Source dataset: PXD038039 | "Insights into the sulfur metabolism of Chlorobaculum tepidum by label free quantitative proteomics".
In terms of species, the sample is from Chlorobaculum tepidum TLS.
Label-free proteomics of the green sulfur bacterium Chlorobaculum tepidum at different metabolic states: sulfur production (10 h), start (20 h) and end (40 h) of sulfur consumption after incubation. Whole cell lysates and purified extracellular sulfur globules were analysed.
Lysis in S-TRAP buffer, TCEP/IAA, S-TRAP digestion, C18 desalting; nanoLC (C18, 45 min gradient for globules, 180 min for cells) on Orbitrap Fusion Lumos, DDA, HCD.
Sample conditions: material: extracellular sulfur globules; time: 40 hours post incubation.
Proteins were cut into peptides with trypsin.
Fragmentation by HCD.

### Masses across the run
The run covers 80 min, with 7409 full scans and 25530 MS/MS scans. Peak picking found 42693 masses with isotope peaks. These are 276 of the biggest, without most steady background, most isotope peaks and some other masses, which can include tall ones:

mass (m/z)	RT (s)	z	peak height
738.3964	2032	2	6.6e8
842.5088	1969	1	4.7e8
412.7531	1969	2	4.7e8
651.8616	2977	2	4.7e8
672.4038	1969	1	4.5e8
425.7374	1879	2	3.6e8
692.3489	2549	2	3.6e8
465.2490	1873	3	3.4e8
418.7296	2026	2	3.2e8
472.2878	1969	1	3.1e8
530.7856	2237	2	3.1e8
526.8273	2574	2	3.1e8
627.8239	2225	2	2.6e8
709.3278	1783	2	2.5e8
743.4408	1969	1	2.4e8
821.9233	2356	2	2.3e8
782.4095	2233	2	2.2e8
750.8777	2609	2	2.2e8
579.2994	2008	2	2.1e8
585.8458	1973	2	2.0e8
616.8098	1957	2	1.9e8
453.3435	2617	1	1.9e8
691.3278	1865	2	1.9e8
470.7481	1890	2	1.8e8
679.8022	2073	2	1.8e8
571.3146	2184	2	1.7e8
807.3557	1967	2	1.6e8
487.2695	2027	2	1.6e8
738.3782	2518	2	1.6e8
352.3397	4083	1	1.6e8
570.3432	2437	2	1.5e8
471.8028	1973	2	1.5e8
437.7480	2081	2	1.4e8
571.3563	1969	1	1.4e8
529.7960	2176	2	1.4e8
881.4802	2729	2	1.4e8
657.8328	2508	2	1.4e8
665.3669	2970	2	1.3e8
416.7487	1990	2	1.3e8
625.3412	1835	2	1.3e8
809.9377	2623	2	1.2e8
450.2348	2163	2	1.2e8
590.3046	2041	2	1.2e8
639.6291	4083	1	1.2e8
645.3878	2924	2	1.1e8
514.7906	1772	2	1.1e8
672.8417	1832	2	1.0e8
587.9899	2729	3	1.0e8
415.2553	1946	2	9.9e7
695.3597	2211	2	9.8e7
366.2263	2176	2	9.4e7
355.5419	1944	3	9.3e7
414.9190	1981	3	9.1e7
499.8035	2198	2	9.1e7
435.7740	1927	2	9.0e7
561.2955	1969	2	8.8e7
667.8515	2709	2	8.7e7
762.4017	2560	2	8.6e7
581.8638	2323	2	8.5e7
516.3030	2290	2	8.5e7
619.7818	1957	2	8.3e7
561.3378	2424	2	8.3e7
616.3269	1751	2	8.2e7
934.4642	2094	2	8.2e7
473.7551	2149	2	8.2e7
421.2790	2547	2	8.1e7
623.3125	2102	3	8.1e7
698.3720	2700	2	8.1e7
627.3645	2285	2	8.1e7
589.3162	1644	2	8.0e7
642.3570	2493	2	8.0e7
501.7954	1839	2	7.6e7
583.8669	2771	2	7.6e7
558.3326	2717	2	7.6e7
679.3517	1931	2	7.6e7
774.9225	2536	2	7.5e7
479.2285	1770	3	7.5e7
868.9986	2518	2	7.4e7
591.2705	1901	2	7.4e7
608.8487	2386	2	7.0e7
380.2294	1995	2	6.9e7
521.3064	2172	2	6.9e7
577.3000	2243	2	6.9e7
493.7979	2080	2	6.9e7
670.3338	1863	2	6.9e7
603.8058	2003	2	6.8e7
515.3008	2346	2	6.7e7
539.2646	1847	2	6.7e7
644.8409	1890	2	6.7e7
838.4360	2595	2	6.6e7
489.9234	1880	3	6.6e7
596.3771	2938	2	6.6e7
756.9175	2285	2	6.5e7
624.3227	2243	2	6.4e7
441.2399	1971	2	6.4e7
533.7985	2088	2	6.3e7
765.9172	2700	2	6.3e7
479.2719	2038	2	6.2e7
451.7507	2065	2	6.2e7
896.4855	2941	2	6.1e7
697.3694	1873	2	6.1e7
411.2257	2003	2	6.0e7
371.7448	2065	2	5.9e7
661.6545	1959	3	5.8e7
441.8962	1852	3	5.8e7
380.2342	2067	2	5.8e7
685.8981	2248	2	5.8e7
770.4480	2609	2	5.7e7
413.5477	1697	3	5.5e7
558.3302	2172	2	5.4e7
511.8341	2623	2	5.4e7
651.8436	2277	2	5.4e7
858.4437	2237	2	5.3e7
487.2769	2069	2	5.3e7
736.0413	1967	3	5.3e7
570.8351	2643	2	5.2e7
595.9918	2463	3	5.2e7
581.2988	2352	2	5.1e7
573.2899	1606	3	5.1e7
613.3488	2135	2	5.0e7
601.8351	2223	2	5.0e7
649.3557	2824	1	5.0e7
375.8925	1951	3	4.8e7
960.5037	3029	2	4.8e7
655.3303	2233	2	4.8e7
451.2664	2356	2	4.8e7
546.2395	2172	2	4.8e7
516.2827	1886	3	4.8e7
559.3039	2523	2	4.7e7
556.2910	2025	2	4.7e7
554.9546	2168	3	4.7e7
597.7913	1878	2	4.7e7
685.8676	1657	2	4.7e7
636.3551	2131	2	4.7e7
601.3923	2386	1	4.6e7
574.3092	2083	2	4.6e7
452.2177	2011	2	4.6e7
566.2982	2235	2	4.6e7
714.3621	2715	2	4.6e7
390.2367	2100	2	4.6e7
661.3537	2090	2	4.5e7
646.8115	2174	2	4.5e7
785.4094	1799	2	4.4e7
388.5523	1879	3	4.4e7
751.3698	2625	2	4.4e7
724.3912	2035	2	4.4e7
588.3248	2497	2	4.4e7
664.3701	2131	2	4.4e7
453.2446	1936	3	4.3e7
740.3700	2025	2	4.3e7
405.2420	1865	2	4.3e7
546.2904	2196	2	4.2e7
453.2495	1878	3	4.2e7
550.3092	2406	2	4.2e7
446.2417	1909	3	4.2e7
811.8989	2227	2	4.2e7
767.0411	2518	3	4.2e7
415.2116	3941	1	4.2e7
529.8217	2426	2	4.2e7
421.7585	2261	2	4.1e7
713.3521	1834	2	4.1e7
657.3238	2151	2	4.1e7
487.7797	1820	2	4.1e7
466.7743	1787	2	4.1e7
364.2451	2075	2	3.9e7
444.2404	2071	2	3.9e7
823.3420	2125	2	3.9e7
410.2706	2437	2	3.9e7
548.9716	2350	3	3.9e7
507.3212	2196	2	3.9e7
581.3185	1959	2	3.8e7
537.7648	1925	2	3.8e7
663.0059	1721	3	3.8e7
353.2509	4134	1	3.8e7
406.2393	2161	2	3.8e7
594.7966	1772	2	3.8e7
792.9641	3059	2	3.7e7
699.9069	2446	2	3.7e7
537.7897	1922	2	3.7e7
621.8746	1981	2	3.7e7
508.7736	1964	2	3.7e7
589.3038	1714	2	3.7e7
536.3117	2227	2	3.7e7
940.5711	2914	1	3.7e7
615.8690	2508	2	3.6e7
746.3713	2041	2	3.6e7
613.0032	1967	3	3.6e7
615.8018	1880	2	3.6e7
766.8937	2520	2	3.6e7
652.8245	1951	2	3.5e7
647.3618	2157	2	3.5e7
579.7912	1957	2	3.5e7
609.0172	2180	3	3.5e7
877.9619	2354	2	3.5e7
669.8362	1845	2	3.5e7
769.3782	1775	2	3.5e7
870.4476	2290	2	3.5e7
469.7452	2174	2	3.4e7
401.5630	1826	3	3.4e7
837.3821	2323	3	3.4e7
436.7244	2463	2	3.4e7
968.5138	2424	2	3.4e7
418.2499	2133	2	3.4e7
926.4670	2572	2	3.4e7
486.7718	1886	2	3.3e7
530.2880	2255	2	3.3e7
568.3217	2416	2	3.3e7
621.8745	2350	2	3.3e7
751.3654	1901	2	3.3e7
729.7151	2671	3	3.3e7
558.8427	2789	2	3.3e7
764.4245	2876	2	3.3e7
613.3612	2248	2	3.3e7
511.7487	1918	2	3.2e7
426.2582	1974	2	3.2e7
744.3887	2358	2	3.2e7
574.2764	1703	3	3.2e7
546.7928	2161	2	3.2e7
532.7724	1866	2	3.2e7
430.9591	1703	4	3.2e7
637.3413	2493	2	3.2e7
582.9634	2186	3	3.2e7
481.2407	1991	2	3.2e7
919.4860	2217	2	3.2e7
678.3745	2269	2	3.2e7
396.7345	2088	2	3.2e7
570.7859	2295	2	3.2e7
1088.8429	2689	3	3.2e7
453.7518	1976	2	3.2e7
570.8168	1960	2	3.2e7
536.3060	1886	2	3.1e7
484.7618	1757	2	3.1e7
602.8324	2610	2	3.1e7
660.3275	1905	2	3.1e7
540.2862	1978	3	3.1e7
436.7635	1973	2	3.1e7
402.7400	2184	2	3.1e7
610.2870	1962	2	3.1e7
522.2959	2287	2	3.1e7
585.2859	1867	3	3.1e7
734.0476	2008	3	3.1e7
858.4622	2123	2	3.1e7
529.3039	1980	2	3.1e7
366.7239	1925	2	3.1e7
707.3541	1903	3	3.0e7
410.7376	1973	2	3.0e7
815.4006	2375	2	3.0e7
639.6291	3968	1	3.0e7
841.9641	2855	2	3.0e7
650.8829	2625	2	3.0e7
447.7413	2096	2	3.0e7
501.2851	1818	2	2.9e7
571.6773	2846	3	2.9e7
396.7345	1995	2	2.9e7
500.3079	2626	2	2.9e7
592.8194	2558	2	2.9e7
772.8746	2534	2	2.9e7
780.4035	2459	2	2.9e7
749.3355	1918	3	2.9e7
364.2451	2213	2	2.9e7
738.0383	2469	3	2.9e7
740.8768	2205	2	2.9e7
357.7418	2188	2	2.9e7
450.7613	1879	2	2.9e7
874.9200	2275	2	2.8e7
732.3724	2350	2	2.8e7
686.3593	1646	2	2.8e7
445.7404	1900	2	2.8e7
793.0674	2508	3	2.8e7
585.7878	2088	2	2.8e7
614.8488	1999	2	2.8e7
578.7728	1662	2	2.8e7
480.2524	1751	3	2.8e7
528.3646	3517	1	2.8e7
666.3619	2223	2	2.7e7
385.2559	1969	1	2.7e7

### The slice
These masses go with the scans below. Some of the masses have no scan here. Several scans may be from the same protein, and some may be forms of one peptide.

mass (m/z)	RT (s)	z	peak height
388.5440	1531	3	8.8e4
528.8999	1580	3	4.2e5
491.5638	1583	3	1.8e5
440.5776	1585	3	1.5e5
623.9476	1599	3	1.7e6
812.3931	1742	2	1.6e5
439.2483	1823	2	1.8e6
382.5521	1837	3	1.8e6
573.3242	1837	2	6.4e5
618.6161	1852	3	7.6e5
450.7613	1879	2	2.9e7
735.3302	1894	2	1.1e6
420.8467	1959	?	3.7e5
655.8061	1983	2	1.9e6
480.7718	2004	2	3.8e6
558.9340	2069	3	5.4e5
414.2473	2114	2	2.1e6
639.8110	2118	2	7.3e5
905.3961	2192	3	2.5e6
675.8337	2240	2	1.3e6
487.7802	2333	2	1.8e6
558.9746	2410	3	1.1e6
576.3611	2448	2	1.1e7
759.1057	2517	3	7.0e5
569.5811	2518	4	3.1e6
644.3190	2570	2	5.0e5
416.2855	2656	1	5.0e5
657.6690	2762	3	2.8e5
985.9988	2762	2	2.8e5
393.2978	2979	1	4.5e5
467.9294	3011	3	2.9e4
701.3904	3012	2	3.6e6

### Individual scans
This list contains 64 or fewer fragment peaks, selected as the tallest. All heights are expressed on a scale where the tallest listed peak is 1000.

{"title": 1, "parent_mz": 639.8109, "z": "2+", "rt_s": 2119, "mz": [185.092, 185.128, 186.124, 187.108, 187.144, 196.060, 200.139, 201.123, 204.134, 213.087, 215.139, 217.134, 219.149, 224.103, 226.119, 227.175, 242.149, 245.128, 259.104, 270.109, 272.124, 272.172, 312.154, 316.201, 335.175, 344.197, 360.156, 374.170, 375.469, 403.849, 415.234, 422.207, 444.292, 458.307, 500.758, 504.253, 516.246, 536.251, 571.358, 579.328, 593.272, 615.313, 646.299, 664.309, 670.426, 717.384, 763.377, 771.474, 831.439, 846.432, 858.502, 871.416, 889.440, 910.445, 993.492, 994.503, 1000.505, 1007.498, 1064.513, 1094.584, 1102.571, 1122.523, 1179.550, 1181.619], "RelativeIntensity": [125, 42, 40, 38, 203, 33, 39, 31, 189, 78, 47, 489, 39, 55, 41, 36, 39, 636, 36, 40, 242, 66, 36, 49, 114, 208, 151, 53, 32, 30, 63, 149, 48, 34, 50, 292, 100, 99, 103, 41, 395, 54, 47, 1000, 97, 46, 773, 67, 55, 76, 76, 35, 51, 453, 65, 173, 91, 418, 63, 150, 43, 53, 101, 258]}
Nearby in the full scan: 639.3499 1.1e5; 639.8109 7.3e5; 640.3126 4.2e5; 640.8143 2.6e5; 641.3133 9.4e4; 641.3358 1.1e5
Matched peaks: [(204.13, "y(2)"), (335.18, "y(3)"), (422.21, "y(4)"), (536.25, "y(5)"), (593.27, "y(6)"), (664.31, "y(7)"), (763.38, "y(8)"), (910.45, "y(9)"), (1007.50, "y(10)"), (504.25, "y(10)^2+"), (1122.52, "y(11)"), (1179.55, "y(12)"), (272.12, "b(3)"), (516.25, "b(5)"), (615.31, "b(6)"), (186.12, "y(2)-H2O"), (187.11, "y(2)-NH3"), (646.30, "y(7)-H2O"), (185.09, "DP-CO internal"), (213.09, "DP internal"), (217.13, "PF-CO internal"), (245.13, "PF internal"), (259.10, "GNS internal"), (270.11, "GDP internal"), (344.20, "PFV internal"), (360.16, "DPF internal"), (415.23, "PFVA internal")]
Call: VGDPFVAGNSMGK
How sure: 99%
From: Translation initiation factor IF-2 (infB, Q8KFT1)

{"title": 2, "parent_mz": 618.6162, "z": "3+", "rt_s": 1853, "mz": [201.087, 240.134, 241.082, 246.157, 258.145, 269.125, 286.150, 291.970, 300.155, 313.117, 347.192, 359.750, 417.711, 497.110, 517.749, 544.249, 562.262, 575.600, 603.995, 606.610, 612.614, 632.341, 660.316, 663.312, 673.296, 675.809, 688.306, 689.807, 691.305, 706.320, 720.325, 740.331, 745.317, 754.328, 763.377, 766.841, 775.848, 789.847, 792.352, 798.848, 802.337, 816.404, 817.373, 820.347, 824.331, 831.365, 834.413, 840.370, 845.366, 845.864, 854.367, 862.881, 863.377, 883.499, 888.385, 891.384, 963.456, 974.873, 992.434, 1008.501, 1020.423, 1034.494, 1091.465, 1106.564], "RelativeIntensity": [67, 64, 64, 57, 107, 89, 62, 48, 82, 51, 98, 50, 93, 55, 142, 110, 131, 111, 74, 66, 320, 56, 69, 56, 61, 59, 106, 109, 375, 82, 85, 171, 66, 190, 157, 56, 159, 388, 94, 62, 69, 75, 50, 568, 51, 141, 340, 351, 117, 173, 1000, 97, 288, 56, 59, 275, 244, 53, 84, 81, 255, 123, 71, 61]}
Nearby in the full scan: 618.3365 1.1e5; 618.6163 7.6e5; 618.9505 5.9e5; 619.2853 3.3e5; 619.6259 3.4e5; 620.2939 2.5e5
Matched peaks: [(347.19, "y(3)"), (632.34, "y(5)"), (763.38, "y(6)"), (834.41, "y(7)"), (417.71, "y(7)^2+"), (963.46, "y(8)"), (1034.49, "y(9)"), (517.75, "y(9)^2+"), (720.33, "y(12)^2+"), (575.60, "y(14)^3+"), (286.15, "b(2)"), (562.26, "b(4)"), (691.31, "b(5)"), (820.35, "b(6)"), (891.38, "b(7)"), (1020.42, "b(8)"), (1091.47, "b(9)"), (689.81, "b(11)^2+"), (754.33, "b(12)^2+"), (789.85, "b(13)^2+"), (854.37, "b(14)^2+"), (258.15, "y(2)-H2O"), (816.40, "y(7)-H2O"), (775.85, "y(13)-H2O^2+"), (269.13, "b(2)-NH3"), (544.25, "b(4)-H2O"), (673.30, "b(5)-H2O"), (802.34, "b(6)-H2O"), (745.32, "b(12)-H2O^2+"), (845.37, "b(14)-H2O^2+"), (663.31, "a(5)"), (792.35, "a(6)"), (992.43, "a(8)"), (612.61, "prec-H2O^3+"), (201.09, "EA internal"), (845.86, "b(14)-H2O^2+ iso1")]
Call: EREFEEAEAMREAEK
How sure: 99%
From: Translation initiation factor IF-2 (infB, Q8KFT1)

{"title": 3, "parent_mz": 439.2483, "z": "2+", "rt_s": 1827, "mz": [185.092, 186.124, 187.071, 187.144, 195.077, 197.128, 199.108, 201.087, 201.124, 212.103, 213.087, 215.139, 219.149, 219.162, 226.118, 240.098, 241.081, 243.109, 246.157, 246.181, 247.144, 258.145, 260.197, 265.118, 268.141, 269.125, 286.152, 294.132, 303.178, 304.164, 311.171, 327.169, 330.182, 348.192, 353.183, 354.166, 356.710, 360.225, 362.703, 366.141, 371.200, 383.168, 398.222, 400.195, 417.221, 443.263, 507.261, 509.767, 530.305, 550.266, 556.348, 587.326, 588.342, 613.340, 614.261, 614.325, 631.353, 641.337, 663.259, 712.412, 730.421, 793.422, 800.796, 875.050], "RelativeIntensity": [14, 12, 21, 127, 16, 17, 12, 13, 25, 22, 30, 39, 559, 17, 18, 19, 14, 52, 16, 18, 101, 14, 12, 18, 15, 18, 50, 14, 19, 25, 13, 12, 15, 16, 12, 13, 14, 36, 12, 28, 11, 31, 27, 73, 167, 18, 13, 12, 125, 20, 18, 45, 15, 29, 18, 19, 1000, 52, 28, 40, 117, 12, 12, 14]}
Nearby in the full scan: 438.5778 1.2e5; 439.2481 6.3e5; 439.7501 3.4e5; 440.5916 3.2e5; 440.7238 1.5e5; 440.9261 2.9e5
Matched peaks: [(303.18, "y(2)"), (417.22, "y(3)"), (530.31, "y(4)"), (631.35, "y(5)"), (730.42, "y(6)"), (247.14, "b(2)"), (348.19, "b(3)"), (286.15, "y(2)-NH3"), (400.20, "y(3)-NH3"), (613.34, "y(5)-H2O"), (614.33, "y(5)-NH3"), (712.41, "y(6)-H2O"), (356.71, "y(6)-H2O^2+"), (330.18, "b(3)-H2O"), (443.26, "b(4)-H2O"), (219.15, "a(2)"), (187.14, "TI-CO internal"), (197.13, "TI-H2O internal"), (201.12, "VT internal"), (215.14, "TI internal"), (243.11, "NQ internal")]
Call: FVTINQR
How sure: 99%
From: Translation initiation factor IF-2 (infB, Q8KFT1)

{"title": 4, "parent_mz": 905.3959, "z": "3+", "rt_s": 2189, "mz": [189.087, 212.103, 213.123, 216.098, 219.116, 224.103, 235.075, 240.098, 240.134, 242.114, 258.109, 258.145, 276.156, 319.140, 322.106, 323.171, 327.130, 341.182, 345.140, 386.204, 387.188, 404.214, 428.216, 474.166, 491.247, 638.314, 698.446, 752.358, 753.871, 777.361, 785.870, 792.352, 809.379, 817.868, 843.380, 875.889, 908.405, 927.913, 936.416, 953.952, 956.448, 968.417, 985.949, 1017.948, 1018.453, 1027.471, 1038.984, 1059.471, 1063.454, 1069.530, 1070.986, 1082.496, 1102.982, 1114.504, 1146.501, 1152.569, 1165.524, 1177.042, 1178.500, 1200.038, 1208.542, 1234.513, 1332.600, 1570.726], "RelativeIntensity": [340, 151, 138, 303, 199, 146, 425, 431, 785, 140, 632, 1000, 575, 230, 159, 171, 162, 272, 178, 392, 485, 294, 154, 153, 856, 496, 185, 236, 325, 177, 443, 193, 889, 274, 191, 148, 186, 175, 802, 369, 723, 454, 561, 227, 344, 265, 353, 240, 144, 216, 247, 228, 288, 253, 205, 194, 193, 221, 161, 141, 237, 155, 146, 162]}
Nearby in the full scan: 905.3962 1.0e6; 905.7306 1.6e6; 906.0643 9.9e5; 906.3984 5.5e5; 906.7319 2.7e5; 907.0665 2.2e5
Matched peaks: [(276.16, "y(2)"), (404.21, "y(3)"), (491.25, "y(4)"), (638.31, "y(5)"), (752.36, "y(6)"), (809.38, "y(7)"), (956.45, "y(8)"), (1069.53, "y(9)"), (817.87, "y(13)^2+"), (968.42, "y(16)^2+"), (1017.95, "y(17)^2+"), (1178.50, "y(20)^2+"), (258.15, "b(3)"), (386.20, "y(3)-H2O"), (387.19, "y(3)-NH3"), (792.35, "y(7)-NH3"), (1146.50, "y(20)-CH4SO^2+"), (240.13, "b(3)-H2O"), (341.18, "b(4)-H2O"), (428.22, "b(5)-H2O"), (189.09, "ST internal"), (216.10, "SQ internal"), (235.08, "SM[+15.9949] internal"), (240.10, "QE-H2O internal"), (258.11, "QE internal"), (319.14, "FGN internal"), (322.11, "SSM[+15.9949] internal"), (327.13, "SQE-H2O internal"), (345.14, "SQE internal"), (1018.45, "y(17)^2+ iso1")]
Call: VASTSSM[+15.9949]VGEDM[+31.9898]RDMIFGNFSQEK
How sure: 50%
Alternative assignments: VASTSSM[+15.9949]VGEDMRDM[+31.9898]IFGNFSQEK, probability 35%; other, probability 15%
Too few site-determining ions to place the modification firmly.
From: Translation initiation factor IF-2 (infB, Q8KFT1)

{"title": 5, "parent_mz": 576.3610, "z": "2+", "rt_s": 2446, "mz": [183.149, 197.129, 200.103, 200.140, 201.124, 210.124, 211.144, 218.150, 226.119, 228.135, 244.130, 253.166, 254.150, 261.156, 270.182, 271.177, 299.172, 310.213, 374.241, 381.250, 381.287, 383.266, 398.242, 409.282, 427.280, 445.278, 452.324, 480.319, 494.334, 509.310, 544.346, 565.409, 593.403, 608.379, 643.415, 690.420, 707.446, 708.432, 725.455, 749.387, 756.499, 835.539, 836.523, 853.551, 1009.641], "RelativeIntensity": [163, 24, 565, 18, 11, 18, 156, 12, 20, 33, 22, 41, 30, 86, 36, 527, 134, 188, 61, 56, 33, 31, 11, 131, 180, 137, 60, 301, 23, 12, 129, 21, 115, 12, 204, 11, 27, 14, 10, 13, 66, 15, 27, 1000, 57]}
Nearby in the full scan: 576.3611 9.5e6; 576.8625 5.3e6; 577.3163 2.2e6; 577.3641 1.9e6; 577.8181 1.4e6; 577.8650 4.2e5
Matched peaks: [(261.16, "y(2)"), (374.24, "y(3)"), (445.28, "y(4)"), (544.35, "y(5)"), (643.42, "y(6)"), (756.50, "y(7)"), (853.55, "y(8)"), (427.28, "y(8)^2+"), (1009.64, "y(10)"), (200.10, "b(3)"), (299.17, "b(4)"), (509.31, "b(6)"), (608.38, "b(7)"), (707.45, "b(8)"), (244.13, "y(2)-NH3"), (836.52, "y(8)-NH3"), (271.18, "a(4)"), (183.15, "PI-CO internal"), (197.13, "VP internal"), (200.14, "IN-CO internal"), (211.14, "PI internal"), (228.14, "IN internal"), (254.15, "GVP internal"), (270.18, "VVA internal"), (310.21, "VPI internal"), (383.27, "IVVA internal"), (398.24, "VAIN internal"), (409.28, "VPIV internal"), (480.32, "PIVVA internal"), (593.40, "PIVVAI internal")]
Call: AAGVPIVVAINK
How sure: 99%
From: Translation initiation factor IF-2 (infB, Q8KFT1)

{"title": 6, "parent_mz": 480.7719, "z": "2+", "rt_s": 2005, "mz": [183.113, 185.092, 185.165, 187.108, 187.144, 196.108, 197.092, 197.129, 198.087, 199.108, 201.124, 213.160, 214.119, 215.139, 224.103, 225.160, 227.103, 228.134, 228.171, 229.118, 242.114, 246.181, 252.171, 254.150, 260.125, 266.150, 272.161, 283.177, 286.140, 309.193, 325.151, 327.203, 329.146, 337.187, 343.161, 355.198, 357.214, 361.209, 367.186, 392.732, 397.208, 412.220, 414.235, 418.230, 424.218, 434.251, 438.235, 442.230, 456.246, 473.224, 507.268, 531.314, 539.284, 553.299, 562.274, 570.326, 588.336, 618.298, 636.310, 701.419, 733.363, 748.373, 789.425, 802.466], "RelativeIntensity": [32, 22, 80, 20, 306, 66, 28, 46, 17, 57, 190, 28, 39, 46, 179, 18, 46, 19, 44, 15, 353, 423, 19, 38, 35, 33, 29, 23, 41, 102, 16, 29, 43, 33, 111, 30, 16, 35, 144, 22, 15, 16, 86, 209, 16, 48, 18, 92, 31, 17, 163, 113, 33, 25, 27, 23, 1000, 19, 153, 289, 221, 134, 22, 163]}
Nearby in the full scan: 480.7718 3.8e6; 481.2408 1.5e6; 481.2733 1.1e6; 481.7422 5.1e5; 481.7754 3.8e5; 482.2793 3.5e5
Matched peaks: [(246.18, "y(2)"), (361.21, "y(3)"), (418.23, "y(4)"), (531.31, "y(5)"), (588.34, "y(6)"), (701.42, "y(7)"), (802.47, "y(8)"), (260.13, "b(3)"), (228.17, "y(2)-H2O"), (570.33, "y(6)-H2O"), (392.73, "y(8)-H2O^2+"), (242.11, "b(3)-H2O"), (355.20, "b(4)-H2O"), (412.22, "b(5)-H2O"), (187.14, "TI-CO internal"), (197.13, "TI-H2O internal"), (215.14, "TI internal"), (228.13, "GIG internal"), (254.15, "TIG-H2O internal"), (272.16, "TIG internal"), (286.14, "IGD internal"), (343.16, "GIGD internal")]
Call: GTTIGIGDVK
How sure: 99%
From: Bifunctional enzyme LpxC/FabZ (lpxC/fabZ, Q8KBX0)

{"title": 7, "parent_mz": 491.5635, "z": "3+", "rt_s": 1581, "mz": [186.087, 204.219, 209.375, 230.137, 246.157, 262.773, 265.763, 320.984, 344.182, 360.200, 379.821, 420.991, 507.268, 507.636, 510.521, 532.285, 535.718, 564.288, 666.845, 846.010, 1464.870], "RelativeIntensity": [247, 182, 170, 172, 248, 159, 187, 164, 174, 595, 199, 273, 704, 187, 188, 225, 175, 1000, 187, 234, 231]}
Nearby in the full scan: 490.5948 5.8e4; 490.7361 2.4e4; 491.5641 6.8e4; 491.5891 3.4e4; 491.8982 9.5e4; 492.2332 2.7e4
Matched peaks: nothing assigned
Call: no confident match

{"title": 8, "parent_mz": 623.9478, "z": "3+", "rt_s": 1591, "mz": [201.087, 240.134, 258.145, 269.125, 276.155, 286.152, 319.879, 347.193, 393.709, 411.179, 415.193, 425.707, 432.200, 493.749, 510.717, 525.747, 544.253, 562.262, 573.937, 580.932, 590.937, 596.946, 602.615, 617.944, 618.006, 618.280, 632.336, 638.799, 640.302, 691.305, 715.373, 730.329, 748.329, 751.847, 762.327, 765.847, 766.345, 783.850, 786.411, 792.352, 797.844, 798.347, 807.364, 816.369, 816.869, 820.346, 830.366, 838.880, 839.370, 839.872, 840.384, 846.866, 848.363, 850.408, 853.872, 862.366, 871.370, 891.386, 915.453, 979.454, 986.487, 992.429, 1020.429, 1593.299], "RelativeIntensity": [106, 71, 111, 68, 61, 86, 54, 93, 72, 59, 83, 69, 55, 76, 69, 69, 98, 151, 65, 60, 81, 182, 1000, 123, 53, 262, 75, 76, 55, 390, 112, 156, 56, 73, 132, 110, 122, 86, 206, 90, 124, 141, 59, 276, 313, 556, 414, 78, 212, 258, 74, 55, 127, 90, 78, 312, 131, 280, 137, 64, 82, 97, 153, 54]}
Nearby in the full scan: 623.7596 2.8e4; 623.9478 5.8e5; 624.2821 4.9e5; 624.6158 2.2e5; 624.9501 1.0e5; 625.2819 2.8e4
Against scan 2, this peptide measures about 15.99 Da heavier. Recurring here: scan 2's b(2), b(4), b(5), b(6), b(7), b(8), y(3) and y(5). Shifted by that mass, divided by the ion's charge: scan 2's b(12)^2+ to 762.33, b(13)^2+ to 797.84, b(14)^2+ to 862.37, y(7) to 850.41, y(7)^2+ to 425.71.
Matched peaks: [(276.16, "y(2)"), (347.19, "y(3)"), (632.34, "y(5)"), (850.41, "y(7)"), (425.71, "y(7)^2+"), (979.45, "y(8)"), (525.75, "y(9)^2+"), (580.93, "y(14)^3+"), (286.15, "b(2)"), (415.19, "b(3)"), (562.26, "b(4)"), (691.31, "b(5)"), (820.35, "b(6)"), (891.39, "b(7)"), (1020.43, "b(8)"), (510.72, "b(8)^2+"), (762.33, "b(12)^2+"), (797.84, "b(13)^2+"), (862.37, "b(14)^2+"), (258.15, "y(2)-H2O"), (715.37, "y(6)-CH4SO"), (786.41, "y(7)-CH4SO"), (393.71, "y(7)-CH4SO^2+"), (915.45, "y(8)-CH4SO"), (986.49, "y(9)-CH4SO"), (493.75, "y(9)-CH4SO^2+"), (269.13, "b(2)-NH3"), (544.25, "b(4)-H2O"), (792.35, "a(6)"), (992.43, "a(8)"), (602.62, "prec-CH4SO^3+"), (617.94, "prec-H2O^3+"), (618.28, "prec-H2O^3+ iso1"), (798.35, "b(13)^2+ iso1")]
Call: EREFEEAEAM[+15.9949]REAEK
How sure: 99%
From: Translation initiation factor IF-2 (infB, Q8KFT1)

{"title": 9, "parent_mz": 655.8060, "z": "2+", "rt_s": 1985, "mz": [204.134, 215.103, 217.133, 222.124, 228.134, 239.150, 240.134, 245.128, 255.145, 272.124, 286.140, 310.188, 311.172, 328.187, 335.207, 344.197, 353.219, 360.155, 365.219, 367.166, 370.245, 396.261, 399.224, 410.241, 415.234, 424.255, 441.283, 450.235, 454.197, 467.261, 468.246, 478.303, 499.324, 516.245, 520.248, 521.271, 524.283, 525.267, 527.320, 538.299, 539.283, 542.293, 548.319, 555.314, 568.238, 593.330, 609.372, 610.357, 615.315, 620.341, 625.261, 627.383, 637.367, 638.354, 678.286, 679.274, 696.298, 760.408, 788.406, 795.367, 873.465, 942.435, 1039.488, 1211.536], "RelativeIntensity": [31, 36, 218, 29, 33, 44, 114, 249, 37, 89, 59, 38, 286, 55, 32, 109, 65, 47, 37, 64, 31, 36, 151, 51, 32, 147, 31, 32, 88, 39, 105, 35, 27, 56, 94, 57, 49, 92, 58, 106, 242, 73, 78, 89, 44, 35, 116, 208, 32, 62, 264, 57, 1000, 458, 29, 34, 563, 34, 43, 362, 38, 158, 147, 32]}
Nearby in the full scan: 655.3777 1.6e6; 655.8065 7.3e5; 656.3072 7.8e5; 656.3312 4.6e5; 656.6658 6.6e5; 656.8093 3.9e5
Compared with scan 1, this peptide measures about 31.99 Da heavier. The peaks in common include scan 1's b(3), b(5), b(6) and y(2). Shifted by that mass: that scan's y(3) to 367.17, y(4) to 454.20, y(5) to 568.24, y(6) to 625.26, y(7) to 696.30.
Matched peaks: [(204.13, "y(2)"), (367.17, "y(3)"), (454.20, "y(4)"), (568.24, "y(5)"), (625.26, "y(6)"), (696.30, "y(7)"), (795.37, "y(8)"), (942.44, "y(9)"), (1039.49, "y(10)"), (520.25, "y(10)^2+"), (1211.54, "y(12)"), (272.12, "b(3)"), (516.25, "b(5)"), (615.32, "b(6)"), (678.29, "y(7)-H2O"), (679.27, "y(7)-NH3"), (228.13, "VAG internal"), (344.20, "PFV internal"), (360.16, "DPF internal"), (415.23, "PFVA internal")]
Call: VGDPFVAGNSM[+31.9898]GK
How sure: 90%
From: Translation initiation factor IF-2 (infB, Q8KFT1)

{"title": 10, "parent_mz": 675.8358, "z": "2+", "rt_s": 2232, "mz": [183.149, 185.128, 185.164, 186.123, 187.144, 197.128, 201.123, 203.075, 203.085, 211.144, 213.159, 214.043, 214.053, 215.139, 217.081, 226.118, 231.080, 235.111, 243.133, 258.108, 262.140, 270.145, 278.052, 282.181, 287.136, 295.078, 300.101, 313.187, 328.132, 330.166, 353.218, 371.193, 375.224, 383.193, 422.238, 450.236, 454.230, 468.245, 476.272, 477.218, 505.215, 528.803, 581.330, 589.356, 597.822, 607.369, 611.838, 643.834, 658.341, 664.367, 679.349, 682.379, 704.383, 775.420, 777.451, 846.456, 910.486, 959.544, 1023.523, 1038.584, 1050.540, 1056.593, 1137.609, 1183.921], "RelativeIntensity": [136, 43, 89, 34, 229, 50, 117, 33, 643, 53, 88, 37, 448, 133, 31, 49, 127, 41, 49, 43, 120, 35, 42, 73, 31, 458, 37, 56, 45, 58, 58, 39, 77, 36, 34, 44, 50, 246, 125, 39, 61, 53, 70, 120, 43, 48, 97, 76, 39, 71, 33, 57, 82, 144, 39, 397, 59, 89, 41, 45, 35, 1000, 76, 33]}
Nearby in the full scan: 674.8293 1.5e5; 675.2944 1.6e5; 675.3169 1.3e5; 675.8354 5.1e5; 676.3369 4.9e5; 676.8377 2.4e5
Matched peaks: [(262.14, "y(2)"), (375.22, "y(3)"), (476.27, "y(4)"), (589.36, "y(5)"), (704.38, "y(6)"), (775.42, "y(7)"), (846.46, "y(8)"), (959.54, "y(9)"), (1056.59, "y(10)"), (528.80, "y(10)^2+"), (295.08, "b(2)"), (505.22, "b(4)"), (1038.58, "y(10)-H2O"), (231.08, "b(2)-CH4SO"), (328.13, "b(3)-CH4SO"), (477.22, "a(4)"), (643.83, "prec-CH4SO^2+"), (258.11, "AAD internal"), (282.18, "PIA internal"), (330.17, "DIT internal"), (353.22, "PIAA internal"), (371.19, "IAAD internal"), (468.25, "PIAAD internal"), (581.33, "PIAADI internal")]
Call: M[+15.9949]M[+15.9949]PIAADITLDK
How sure: 99%
From: Probable dual-specificity RNA methyltransferase RlmN (rlmN, Q8KD71)

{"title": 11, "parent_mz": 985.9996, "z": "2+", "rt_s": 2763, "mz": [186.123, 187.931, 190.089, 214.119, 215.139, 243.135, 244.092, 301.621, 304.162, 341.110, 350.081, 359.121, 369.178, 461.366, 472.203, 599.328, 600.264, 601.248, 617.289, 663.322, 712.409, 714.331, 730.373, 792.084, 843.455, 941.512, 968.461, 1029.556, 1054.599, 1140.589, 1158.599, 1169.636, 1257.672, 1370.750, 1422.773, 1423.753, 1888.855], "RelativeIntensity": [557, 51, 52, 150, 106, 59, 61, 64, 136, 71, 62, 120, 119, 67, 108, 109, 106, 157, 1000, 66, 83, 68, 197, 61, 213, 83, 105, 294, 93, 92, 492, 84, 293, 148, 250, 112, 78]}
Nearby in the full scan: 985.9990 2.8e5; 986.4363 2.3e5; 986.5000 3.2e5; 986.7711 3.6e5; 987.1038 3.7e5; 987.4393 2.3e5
Matched peaks: [(304.16, "y(2)"), (617.29, "y(5)"), (730.37, "y(6)"), (843.46, "y(7)"), (1029.56, "y(9)"), (1158.60, "y(10)"), (1257.67, "y(11)"), (1370.75, "y(12)"), (243.14, "b(2)"), (472.20, "b(4)"), (601.25, "b(5)"), (714.33, "b(6)"), (600.26, "y(5)-NH3"), (1140.59, "y(10)-H2O"), (215.14, "a(2)"), (244.09, "NE internal"), (341.11, "EDN-H2O internal"), (359.12, "EDN internal")]
Call: LEDNELVESVLIPSEER
How sure: 99%
From: Probable dual-specificity RNA methyltransferase RlmN (rlmN, Q8KD71)

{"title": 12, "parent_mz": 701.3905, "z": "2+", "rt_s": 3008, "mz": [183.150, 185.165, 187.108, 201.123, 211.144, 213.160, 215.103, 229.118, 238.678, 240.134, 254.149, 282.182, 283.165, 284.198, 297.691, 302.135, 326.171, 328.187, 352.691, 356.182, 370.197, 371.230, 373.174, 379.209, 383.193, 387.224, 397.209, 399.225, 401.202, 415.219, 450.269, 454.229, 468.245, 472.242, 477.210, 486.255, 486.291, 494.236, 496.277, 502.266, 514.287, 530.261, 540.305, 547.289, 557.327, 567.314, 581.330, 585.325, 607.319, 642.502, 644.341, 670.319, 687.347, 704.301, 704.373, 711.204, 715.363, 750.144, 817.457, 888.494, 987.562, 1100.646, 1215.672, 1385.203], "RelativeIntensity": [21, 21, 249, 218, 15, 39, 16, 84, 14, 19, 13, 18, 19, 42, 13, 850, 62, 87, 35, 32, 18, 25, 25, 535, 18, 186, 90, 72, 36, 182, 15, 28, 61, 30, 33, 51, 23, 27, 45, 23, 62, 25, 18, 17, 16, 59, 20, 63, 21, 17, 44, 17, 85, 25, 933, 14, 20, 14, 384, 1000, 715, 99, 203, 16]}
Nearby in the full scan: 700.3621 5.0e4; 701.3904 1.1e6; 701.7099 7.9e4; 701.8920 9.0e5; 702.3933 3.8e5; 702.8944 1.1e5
Matched peaks: [(379.21, "y(3)"), (494.24, "y(4)"), (607.32, "y(5)"), (704.37, "y(6)"), (352.69, "y(6)^2+"), (817.46, "y(7)"), (888.49, "y(8)"), (987.56, "y(9)"), (1100.65, "y(10)"), (1215.67, "y(11)"), (187.11, "b(2)"), (302.14, "b(3)"), (415.22, "b(4)"), (514.29, "b(5)"), (585.33, "b(6)"), (477.21, "y(4)-NH3"), (687.35, "y(6)-NH3"), (397.21, "b(4)-H2O"), (496.28, "b(5)-H2O"), (567.31, "b(6)-H2O"), (387.22, "a(4)"), (486.29, "a(5)"), (557.33, "a(6)"), (183.15, "LP-CO internal"), (185.17, "IV-CO internal"), (201.12, "DI-CO internal"), (211.14, "LP internal"), (213.16, "IV internal"), (215.10, "VD internal"), (229.12, "DI internal"), (282.18, "ALP internal"), (284.20, "IVA internal"), (326.17, "PLD internal"), (328.19, "VDI internal"), (383.19, "PLDG internal"), (399.23, "DIVA internal"), (530.26, "PLDGF internal")]
Call: SVDIVALPLDGFR
How sure: 99%
From: Bifunctional enzyme LpxC/FabZ (lpxC/fabZ, Q8KBX0)

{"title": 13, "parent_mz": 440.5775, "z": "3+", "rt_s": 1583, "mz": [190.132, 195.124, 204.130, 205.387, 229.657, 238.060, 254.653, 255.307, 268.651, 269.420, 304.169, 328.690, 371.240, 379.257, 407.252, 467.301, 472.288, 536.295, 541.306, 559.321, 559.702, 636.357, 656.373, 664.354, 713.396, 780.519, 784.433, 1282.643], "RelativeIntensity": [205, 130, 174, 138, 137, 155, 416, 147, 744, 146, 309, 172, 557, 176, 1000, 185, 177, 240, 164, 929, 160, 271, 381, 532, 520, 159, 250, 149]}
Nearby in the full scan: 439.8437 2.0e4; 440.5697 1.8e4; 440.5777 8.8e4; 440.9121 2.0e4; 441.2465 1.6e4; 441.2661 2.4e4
Matched peaks: [(371.24, "y(3)"), (472.29, "y(4)"), (559.32, "y(5)"), (656.37, "y(6)"), (328.69, "y(6)^2+"), (713.40, "y(7)"), (784.43, "y(8)"), (407.25, "b(3)"), (204.13, "b(3)^2+"), (536.30, "b(4)"), (268.65, "b(4)^2+"), (304.17, "b(5)^2+"), (664.35, "b(6)"), (541.31, "y(5)-H2O"), (195.12, "b(3)-H2O^2+"), (379.26, "a(3)"), (636.36, "a(6)")]
Call: RIHEAGPSTPVR
How sure: 99%
From: Translation initiation factor IF-2 (infB, Q8KFT1)

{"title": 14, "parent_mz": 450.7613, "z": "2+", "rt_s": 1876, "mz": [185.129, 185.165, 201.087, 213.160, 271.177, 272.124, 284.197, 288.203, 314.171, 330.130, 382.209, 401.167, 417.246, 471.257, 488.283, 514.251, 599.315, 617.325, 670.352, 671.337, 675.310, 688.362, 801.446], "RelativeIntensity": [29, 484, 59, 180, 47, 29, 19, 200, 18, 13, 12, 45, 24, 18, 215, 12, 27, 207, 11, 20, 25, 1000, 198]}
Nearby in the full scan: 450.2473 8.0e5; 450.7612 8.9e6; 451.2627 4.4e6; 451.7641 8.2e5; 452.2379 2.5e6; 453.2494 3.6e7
Matched peaks: [(288.20, "y(2)"), (417.25, "y(3)"), (488.28, "y(4)"), (617.33, "y(5)"), (688.36, "y(6)"), (801.45, "y(7)"), (213.16, "b(2)"), (284.20, "b(3)"), (271.18, "y(2)-NH3"), (471.26, "y(4)-NH3"), (599.32, "y(5)-H2O"), (670.35, "y(6)-H2O"), (671.34, "y(6)-NH3"), (185.17, "a(2)"), (185.13, "LA internal"), (201.09, "AE internal"), (272.12, "AEA internal"), (314.17, "LAE internal"), (330.13, "EAE internal"), (401.17, "AEAE internal")]
Call: VLAEAEIR
How sure: 99%
From: Translation initiation factor IF-2 (infB, Q8KFT1)

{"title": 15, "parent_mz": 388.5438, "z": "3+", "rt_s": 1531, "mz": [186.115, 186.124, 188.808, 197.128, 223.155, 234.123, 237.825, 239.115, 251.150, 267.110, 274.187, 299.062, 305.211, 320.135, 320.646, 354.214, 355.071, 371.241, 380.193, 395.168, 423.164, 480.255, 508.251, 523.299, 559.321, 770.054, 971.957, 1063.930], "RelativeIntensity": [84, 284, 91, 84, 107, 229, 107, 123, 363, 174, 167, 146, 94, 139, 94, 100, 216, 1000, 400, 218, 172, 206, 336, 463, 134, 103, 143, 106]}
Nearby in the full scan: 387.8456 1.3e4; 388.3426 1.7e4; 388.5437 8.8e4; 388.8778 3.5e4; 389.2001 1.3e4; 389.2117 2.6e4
Against scan 13, the neutral mass is about 156.10 Da lighter. Shared peaks include scan 13's y(3) and y(5). Shifted by that mass: that scan's b(3) to 251.15 (b(2) here), b(4) to 380.19 (b(3) here), b(6) to 508.25 (b(5) here).
Matched peaks: [(274.19, "y(2)"), (371.24, "y(3)"), (186.12, "y(3)^2+"), (559.32, "y(5)"), (251.15, "b(2)"), (380.19, "b(3)"), (508.25, "b(5)"), (354.21, "y(3)-NH3"), (223.16, "a(2)"), (480.26, "a(5)"), (197.13, "PV internal"), (239.12, "HE-CO internal"), (267.11, "HE internal"), (395.17, "HEAG internal")]
Call: IHEAGPSTPVR
How sure: 99%
From: Translation initiation factor IF-2 (infB, Q8KFT1)

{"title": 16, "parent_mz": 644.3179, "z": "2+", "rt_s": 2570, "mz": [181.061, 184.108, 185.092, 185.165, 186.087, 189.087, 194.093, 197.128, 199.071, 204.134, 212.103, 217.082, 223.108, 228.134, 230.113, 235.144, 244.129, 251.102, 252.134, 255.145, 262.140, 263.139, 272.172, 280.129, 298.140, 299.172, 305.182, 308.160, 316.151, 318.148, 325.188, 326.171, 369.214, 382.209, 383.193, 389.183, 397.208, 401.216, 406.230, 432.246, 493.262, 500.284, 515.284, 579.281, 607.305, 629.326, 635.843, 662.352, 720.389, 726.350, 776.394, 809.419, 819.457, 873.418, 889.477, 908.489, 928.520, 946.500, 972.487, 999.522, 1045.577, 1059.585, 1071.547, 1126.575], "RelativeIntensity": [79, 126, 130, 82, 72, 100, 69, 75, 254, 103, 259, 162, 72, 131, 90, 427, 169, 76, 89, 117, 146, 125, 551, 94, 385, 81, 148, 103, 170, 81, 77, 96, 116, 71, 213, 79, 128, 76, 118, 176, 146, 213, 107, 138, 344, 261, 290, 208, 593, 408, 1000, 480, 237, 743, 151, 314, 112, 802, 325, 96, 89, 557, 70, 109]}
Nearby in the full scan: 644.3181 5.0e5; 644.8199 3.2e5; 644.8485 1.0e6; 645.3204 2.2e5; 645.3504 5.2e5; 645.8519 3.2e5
Matched peaks: [(262.14, "y(2)"), (432.25, "y(4)"), (579.28, "y(5)"), (726.35, "y(6)"), (873.42, "y(7)"), (972.49, "y(8)"), (1071.55, "y(9)"), (217.08, "b(2)"), (316.15, "b(3)"), (244.13, "y(2)-H2O"), (515.28, "y(5)-CH4SO"), (662.35, "y(6)-CH4SO"), (809.42, "y(7)-CH4SO"), (908.49, "y(8)-CH4SO"), (199.07, "b(2)-H2O"), (298.14, "b(3)-H2O"), (397.21, "b(4)-H2O"), (189.09, "a(2)"), (318.15, "M[+15.9949]GI internal")]
Call: ESVVFFM[+15.9949]GIDK
How sure: 99%
From: Bifunctional enzyme LpxC/FabZ (lpxC/fabZ, Q8KBX0)
Apparently also in the isolation window: QTIGIFEVEPR (2+, m/z 644.85): b(2) 230.11, y(2) 272.17, y(3) 401.22, y(4) 500.28, y(5) 629.33, y(6) 776.39, y(7) 889.48, y(8) 946.50, y(9) 1059.59

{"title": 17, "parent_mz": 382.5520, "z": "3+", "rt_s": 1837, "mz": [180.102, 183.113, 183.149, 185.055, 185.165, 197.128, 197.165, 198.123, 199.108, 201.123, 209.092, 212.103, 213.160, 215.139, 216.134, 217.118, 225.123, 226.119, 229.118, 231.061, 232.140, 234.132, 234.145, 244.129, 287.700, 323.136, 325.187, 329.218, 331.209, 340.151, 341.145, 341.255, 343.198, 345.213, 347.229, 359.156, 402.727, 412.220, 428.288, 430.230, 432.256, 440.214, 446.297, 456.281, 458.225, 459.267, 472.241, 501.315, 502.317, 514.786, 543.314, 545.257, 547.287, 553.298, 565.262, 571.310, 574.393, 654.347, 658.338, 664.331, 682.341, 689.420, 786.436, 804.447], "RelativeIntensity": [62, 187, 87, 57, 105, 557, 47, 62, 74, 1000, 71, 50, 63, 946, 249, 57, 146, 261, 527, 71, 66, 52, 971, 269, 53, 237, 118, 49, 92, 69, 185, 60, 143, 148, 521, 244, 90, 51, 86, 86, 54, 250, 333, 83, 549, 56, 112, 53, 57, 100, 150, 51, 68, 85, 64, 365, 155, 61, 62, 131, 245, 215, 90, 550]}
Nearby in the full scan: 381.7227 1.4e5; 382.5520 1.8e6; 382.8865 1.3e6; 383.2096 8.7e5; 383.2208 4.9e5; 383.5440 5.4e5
Matched peaks: [(234.15, "y(2)"), (347.23, "y(3)"), (446.30, "y(4)"), (574.39, "y(5)"), (287.70, "y(5)^2+"), (689.42, "y(6)"), (345.21, "y(6)^2+"), (804.45, "y(7)"), (402.73, "y(7)^2+"), (459.27, "y(8)^2+"), (229.12, "b(2)"), (216.13, "y(2)-H2O"), (217.12, "y(2)-NH3"), (329.22, "y(3)-H2O"), (428.29, "y(4)-H2O"), (215.14, "y(4)-NH3^2+"), (786.44, "y(7)-H2O"), (514.79, "y(9)-H2O^2+"), (682.34, "b(6)-H2O"), (201.12, "a(2)"), (185.17, "VI-CO internal"), (213.16, "VI internal"), (231.06, "DD internal"), (244.13, "DK internal"), (341.26, "KVI internal"), (343.20, "DKV internal"), (359.16, "DDK internal"), (456.28, "DKVI internal"), (458.23, "DDKV internal"), (472.24, "IDDK internal")]
Call: VEIDDKVISK
How sure: 99%
From: Translation initiation factor IF-2 (infB, Q8KFT1)

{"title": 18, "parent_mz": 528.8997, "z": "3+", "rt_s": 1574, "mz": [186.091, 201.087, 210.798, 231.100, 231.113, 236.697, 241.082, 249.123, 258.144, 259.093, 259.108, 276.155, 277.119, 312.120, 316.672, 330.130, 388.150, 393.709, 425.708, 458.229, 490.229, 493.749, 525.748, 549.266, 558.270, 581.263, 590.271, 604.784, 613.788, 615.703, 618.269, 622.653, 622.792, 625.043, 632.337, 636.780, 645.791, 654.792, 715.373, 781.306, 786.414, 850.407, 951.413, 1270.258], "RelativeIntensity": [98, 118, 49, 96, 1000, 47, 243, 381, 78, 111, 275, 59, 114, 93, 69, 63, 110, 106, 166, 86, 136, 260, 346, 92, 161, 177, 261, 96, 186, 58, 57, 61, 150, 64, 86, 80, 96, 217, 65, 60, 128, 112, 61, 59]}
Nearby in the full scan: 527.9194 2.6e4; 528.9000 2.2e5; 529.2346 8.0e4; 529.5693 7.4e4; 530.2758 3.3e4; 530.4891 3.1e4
Compared with scan 8, this peptide measures about 285.14 Da lighter. The peaks in common include that scan's y(2), y(5), y(7), y(7)^2+ and y(9)^2+. Moved by the same mass: that scan's b(4) to 277.12 (b(2) here).
Matched peaks: [(276.16, "y(2)"), (632.34, "y(5)"), (316.67, "y(5)^2+"), (850.41, "y(7)"), (425.71, "y(7)^2+"), (490.23, "y(8)^2+"), (525.75, "y(9)^2+"), (590.27, "y(10)^2+"), (654.79, "y(11)^2+"), (277.12, "b(2)"), (258.14, "y(2)-H2O"), (458.23, "y(4)-H2O"), (715.37, "y(6)-CH4SO"), (786.41, "y(7)-CH4SO"), (393.71, "y(7)-CH4SO^2+"), (493.75, "y(9)-CH4SO^2+"), (558.27, "y(10)-CH4SO^2+"), (581.26, "y(10)-H2O^2+"), (622.79, "y(11)-CH4SO^2+"), (645.79, "y(11)-H2O^2+"), (259.11, "b(2)-H2O"), (388.15, "b(3)-H2O"), (249.12, "a(2)"), (201.09, "EA internal"), (231.10, "EE-CO internal"), (241.08, "EE-H2O internal"), (259.09, "EE internal"), (312.12, "EEA-H2O internal"), (330.13, "EEA internal")]
Call: EFEEAEAM[+15.9949]REAEK
How sure: 99%
From: Translation initiation factor IF-2 (infB, Q8KFT1)

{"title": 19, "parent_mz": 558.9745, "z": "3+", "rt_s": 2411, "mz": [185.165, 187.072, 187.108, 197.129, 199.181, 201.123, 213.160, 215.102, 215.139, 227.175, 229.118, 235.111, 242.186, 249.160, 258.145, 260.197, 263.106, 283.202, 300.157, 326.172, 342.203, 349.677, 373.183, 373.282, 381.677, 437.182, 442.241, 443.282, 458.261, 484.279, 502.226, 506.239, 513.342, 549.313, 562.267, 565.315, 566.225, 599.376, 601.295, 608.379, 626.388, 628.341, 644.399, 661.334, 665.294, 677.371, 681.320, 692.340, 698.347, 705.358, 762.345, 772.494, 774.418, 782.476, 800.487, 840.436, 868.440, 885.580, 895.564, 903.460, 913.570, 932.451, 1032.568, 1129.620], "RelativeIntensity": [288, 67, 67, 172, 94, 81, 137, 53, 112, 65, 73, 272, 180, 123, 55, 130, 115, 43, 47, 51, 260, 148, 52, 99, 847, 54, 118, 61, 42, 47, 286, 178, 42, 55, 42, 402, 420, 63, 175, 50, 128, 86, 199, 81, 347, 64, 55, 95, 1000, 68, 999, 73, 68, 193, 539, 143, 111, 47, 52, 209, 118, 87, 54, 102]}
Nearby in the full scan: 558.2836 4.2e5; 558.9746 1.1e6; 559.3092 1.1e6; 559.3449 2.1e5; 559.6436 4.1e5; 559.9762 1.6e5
Matched peaks: [(437.18, "y(3)"), (566.23, "y(4)"), (665.29, "y(5)"), (762.35, "y(6)"), (381.68, "y(6)^2+"), (932.45, "y(8)"), (242.19, "b(2)"), (644.40, "b(6)"), (800.49, "b(8)"), (913.57, "b(9)"), (373.18, "y(3)-CH4SO"), (502.23, "y(4)-CH4SO"), (698.35, "y(6)-CH4SO"), (349.68, "y(6)-CH4SO^2+"), (601.30, "y(11)-H2O^2+"), (626.39, "b(6)-H2O"), (782.48, "b(8)-H2O"), (895.56, "b(9)-H2O"), (772.49, "a(8)"), (885.58, "a(9)"), (197.13, "PV internal"), (201.12, "IS internal"), (215.14, "IT internal"), (229.12, "VE internal"), (258.15, "TVG internal"), (326.17, "PVE internal")]
Call: KITISTVGLPVEM[+15.9949]DR
How sure: 99%
From: Probable dual-specificity RNA methyltransferase RlmN (rlmN, Q8KD71)

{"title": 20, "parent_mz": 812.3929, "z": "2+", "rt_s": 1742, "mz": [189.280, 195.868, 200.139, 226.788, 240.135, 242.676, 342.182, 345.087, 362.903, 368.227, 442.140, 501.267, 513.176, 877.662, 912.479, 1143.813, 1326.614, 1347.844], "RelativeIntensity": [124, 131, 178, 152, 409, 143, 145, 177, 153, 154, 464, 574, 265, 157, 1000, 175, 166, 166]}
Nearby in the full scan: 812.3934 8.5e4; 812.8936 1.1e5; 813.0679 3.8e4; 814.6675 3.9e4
Matched peaks: nothing assigned
Call: no reliable match

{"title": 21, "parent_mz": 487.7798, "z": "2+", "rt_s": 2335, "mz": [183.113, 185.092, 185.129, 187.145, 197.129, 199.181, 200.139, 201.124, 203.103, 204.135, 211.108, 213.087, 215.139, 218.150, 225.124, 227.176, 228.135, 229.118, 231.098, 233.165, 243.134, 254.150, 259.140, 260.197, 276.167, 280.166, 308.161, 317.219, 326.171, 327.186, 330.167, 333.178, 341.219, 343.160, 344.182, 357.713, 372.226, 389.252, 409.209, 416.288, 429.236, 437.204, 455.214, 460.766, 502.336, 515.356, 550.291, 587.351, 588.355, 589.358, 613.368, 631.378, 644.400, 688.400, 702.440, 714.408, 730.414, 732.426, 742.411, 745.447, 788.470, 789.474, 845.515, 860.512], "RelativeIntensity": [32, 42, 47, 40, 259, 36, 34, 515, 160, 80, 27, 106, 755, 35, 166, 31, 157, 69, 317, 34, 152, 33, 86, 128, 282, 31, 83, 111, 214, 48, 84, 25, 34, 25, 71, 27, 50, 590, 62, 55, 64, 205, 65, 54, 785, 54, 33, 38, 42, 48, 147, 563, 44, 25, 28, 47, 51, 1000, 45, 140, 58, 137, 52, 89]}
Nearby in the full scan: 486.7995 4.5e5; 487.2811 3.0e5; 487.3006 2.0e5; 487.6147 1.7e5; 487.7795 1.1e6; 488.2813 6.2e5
Matched peaks: [(276.17, "y(2)"), (389.25, "y(3)"), (502.34, "y(4)"), (631.38, "y(5)"), (732.43, "y(6)"), (845.52, "y(7)"), (243.13, "b(2)"), (344.18, "b(3)"), (259.14, "y(2)-NH3"), (372.23, "y(3)-NH3"), (613.37, "y(5)-H2O"), (357.71, "y(6)-H2O^2+"), (225.12, "b(2)-H2O"), (326.17, "b(3)-H2O"), (455.21, "b(4)-H2O"), (215.14, "a(2)"), (199.18, "LL-CO internal"), (203.10, "TE-CO internal"), (213.09, "TE-H2O internal"), (227.18, "LL internal"), (231.10, "TE internal")]
Call: ELTELLTR
How sure: 99%
From: Probable dual-specificity RNA methyltransferase RlmN (rlmN, Q8KD71)
Apparently also in the isolation window: DITEVVIGK (2+, m/z 487.28): y(2) 204.14, b(2) 229.12, y(3) 317.22, b(3) 330.17, y(4) 416.29, y(5) 515.36, y(6) 644.40, y(7) 745.45

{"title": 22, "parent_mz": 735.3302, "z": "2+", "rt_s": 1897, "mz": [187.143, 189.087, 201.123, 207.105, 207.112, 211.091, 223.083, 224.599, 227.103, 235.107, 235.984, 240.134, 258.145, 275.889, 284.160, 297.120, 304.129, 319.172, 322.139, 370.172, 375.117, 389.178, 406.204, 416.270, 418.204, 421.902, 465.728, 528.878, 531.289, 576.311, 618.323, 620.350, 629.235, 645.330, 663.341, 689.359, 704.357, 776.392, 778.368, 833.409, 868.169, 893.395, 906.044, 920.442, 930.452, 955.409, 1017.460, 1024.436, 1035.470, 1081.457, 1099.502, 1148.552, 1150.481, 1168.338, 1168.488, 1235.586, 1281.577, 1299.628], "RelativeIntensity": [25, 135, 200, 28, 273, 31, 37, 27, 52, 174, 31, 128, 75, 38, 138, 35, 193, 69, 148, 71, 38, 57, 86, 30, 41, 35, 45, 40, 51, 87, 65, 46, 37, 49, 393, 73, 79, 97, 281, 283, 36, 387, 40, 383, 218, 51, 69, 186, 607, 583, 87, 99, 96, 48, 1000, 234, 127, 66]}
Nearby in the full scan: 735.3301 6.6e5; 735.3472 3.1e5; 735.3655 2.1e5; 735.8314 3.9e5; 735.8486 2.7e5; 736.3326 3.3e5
Matched peaks: [(319.17, "y(3)"), (406.20, "y(4)"), (576.31, "y(6)"), (663.34, "y(7)"), (778.37, "y(8)"), (893.40, "y(9)"), (1024.44, "y(10)"), (1081.46, "y(11)"), (1168.49, "y(12)"), (1281.58, "y(13)"), (189.09, "b(2)"), (389.18, "y(4)-NH3"), (645.33, "y(7)-H2O"), (1150.48, "y(12)-H2O"), (284.16, "b(3)-H2O"), (201.12, "IS internal"), (240.13, "ISG-H2O internal"), (258.15, "ISG internal"), (375.12, "DDSG internal")]
Call: STISGMDDSGLSGSR
How sure: 99%
From: Translation initiation factor IF-2 (infB, Q8KFT1)

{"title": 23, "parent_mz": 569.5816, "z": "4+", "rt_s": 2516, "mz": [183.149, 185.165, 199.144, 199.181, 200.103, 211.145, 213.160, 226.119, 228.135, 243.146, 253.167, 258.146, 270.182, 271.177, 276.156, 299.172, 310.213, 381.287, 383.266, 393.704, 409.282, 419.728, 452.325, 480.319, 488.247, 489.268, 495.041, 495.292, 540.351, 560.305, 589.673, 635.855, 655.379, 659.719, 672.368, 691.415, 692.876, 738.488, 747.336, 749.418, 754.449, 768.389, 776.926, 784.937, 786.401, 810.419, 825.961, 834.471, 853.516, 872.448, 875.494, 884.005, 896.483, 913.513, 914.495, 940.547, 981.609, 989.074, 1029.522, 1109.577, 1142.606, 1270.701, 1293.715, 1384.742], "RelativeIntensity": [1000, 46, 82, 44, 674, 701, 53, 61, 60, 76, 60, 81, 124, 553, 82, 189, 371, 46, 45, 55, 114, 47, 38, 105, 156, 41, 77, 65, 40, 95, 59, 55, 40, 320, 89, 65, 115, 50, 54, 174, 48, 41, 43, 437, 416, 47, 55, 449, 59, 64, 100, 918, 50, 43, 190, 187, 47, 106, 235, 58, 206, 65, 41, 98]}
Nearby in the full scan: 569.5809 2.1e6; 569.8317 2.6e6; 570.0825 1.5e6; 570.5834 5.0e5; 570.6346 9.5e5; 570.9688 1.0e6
Relative to scan 5, this peptide measures about 1123.59 Da heavier. Shared peaks include scan 5's b(3) and b(4). Moved by the same mass, divided by the ion's charge: that scan's y(2) to 1384.74 (y(12) here), y(8)^2+ to 989.07 (y(18)^2+ here).
Matched peaks: [(276.16, "y(2)"), (489.27, "y(4)"), (560.31, "y(5)"), (786.40, "y(7)"), (393.70, "y(7)^2+"), (914.50, "y(8)"), (1029.52, "y(9)"), (1142.61, "y(10)"), (1270.70, "y(11)"), (635.86, "y(11)^2+"), (1384.74, "y(12)"), (692.88, "y(12)^2+"), (749.42, "y(13)^2+"), (784.94, "y(14)^2+"), (834.47, "y(15)^2+"), (884.01, "y(16)^2+"), (589.67, "y(16)^3+"), (940.55, "y(17)^2+"), (989.07, "y(18)^2+"), (659.72, "y(18)^3+"), (200.10, "b(3)"), (299.17, "b(4)"), (258.15, "y(2)-H2O"), (768.39, "y(7)-H2O"), (896.48, "y(8)-H2O"), (825.96, "y(15)-NH3^2+"), (875.49, "y(16)-NH3^2+"), (271.18, "a(4)"), (183.15, "PI-CO internal"), (185.17, "IV-CO internal"), (199.14, "VV internal"), (211.15, "PI internal"), (213.16, "IV internal"), (228.14, "IN internal"), (243.15, "NK internal"), (270.18, "VVA internal"), (310.21, "VPI internal"), (383.27, "IVVA internal"), (409.28, "VPIV internal"), (480.32, "PIVVA internal")]
Call: AAGVPIVVAINKIDKPEANVEK
How sure: 99%
From: Translation initiation factor IF-2 (infB, Q8KFT1)

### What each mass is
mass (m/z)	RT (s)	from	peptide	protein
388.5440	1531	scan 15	IHEAGPSTPVR	infB
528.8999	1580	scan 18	EFEEAEAM[+15.9949]REAEK	infB
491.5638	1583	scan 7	not assigned	-
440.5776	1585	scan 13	RIHEAGPSTPVR	infB
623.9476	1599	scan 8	EREFEEAEAM[+15.9949]REAEK	infB
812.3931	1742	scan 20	not assigned	-
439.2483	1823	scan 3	FVTINQR	infB
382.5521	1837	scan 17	VEIDDKVISK	infB
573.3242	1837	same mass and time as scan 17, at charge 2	VEIDDKVISK	infB
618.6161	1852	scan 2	EREFEEAEAMREAEK	infB
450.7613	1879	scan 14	VLAEAEIR	infB
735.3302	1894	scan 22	STISGMDDSGLSGSR	infB
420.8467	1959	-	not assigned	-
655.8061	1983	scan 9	VGDPFVAGNSM[+31.9898]GK	infB
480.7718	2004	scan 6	GTTIGIGDVK	lpxC/fabZ
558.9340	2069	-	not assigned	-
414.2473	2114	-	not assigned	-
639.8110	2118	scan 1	VGDPFVAGNSMGK	infB
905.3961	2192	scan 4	VASTSSM[+15.9949]VGEDM[+31.9898]RDMIFGNFSQEK (site uncertain)	infB
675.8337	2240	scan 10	M[+15.9949]M[+15.9949]PIAADITLDK	rlmN
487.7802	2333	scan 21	ELTELLTR	rlmN
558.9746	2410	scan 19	KITISTVGLPVEM[+15.9949]DR	rlmN
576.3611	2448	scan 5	AAGVPIVVAINK	infB
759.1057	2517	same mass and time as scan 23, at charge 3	AAGVPIVVAINKIDKPEANVEK	infB
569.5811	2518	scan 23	AAGVPIVVAINKIDKPEANVEK	infB
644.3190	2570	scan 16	ESVVFFM[+15.9949]GIDK	lpxC/fabZ
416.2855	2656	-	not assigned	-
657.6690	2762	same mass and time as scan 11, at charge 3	LEDNELVESVLIPSEER	rlmN
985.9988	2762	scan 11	LEDNELVESVLIPSEER	rlmN
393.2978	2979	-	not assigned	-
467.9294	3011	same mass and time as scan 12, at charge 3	SVDIVALPLDGFR	lpxC/fabZ
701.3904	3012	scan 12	SVDIVALPLDGFR	lpxC/fabZ

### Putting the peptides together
- Scans 1, 2, 3, 4, 5, 8, 9, 13, 14, 15, 17, 18, 22 and 23: 12 peptides of Translation initiation factor IF-2 (infB, Q8KFT1). These scans cover residues 37-60, 277-286, 290-304, 316-330, 365-371, 511-532, 571-578, 618-630 and 641-652 of its 914 residues.
- Scans 6, 12 and 16: 3 peptides of Bifunctional enzyme LpxC/FabZ (lpxC/fabZ, Q8KBX0). These scans cover residues 64-73, 144-156 and 403-413 of its 467 residues.
- Scans 10, 11, 19 and 21: 4 peptides of Probable dual-specificity RNA methyltransferase RlmN (rlmN, Q8KD71). These scans cover residues 32-39, 112-128, 219-233 and 258-269 of its 374 residues.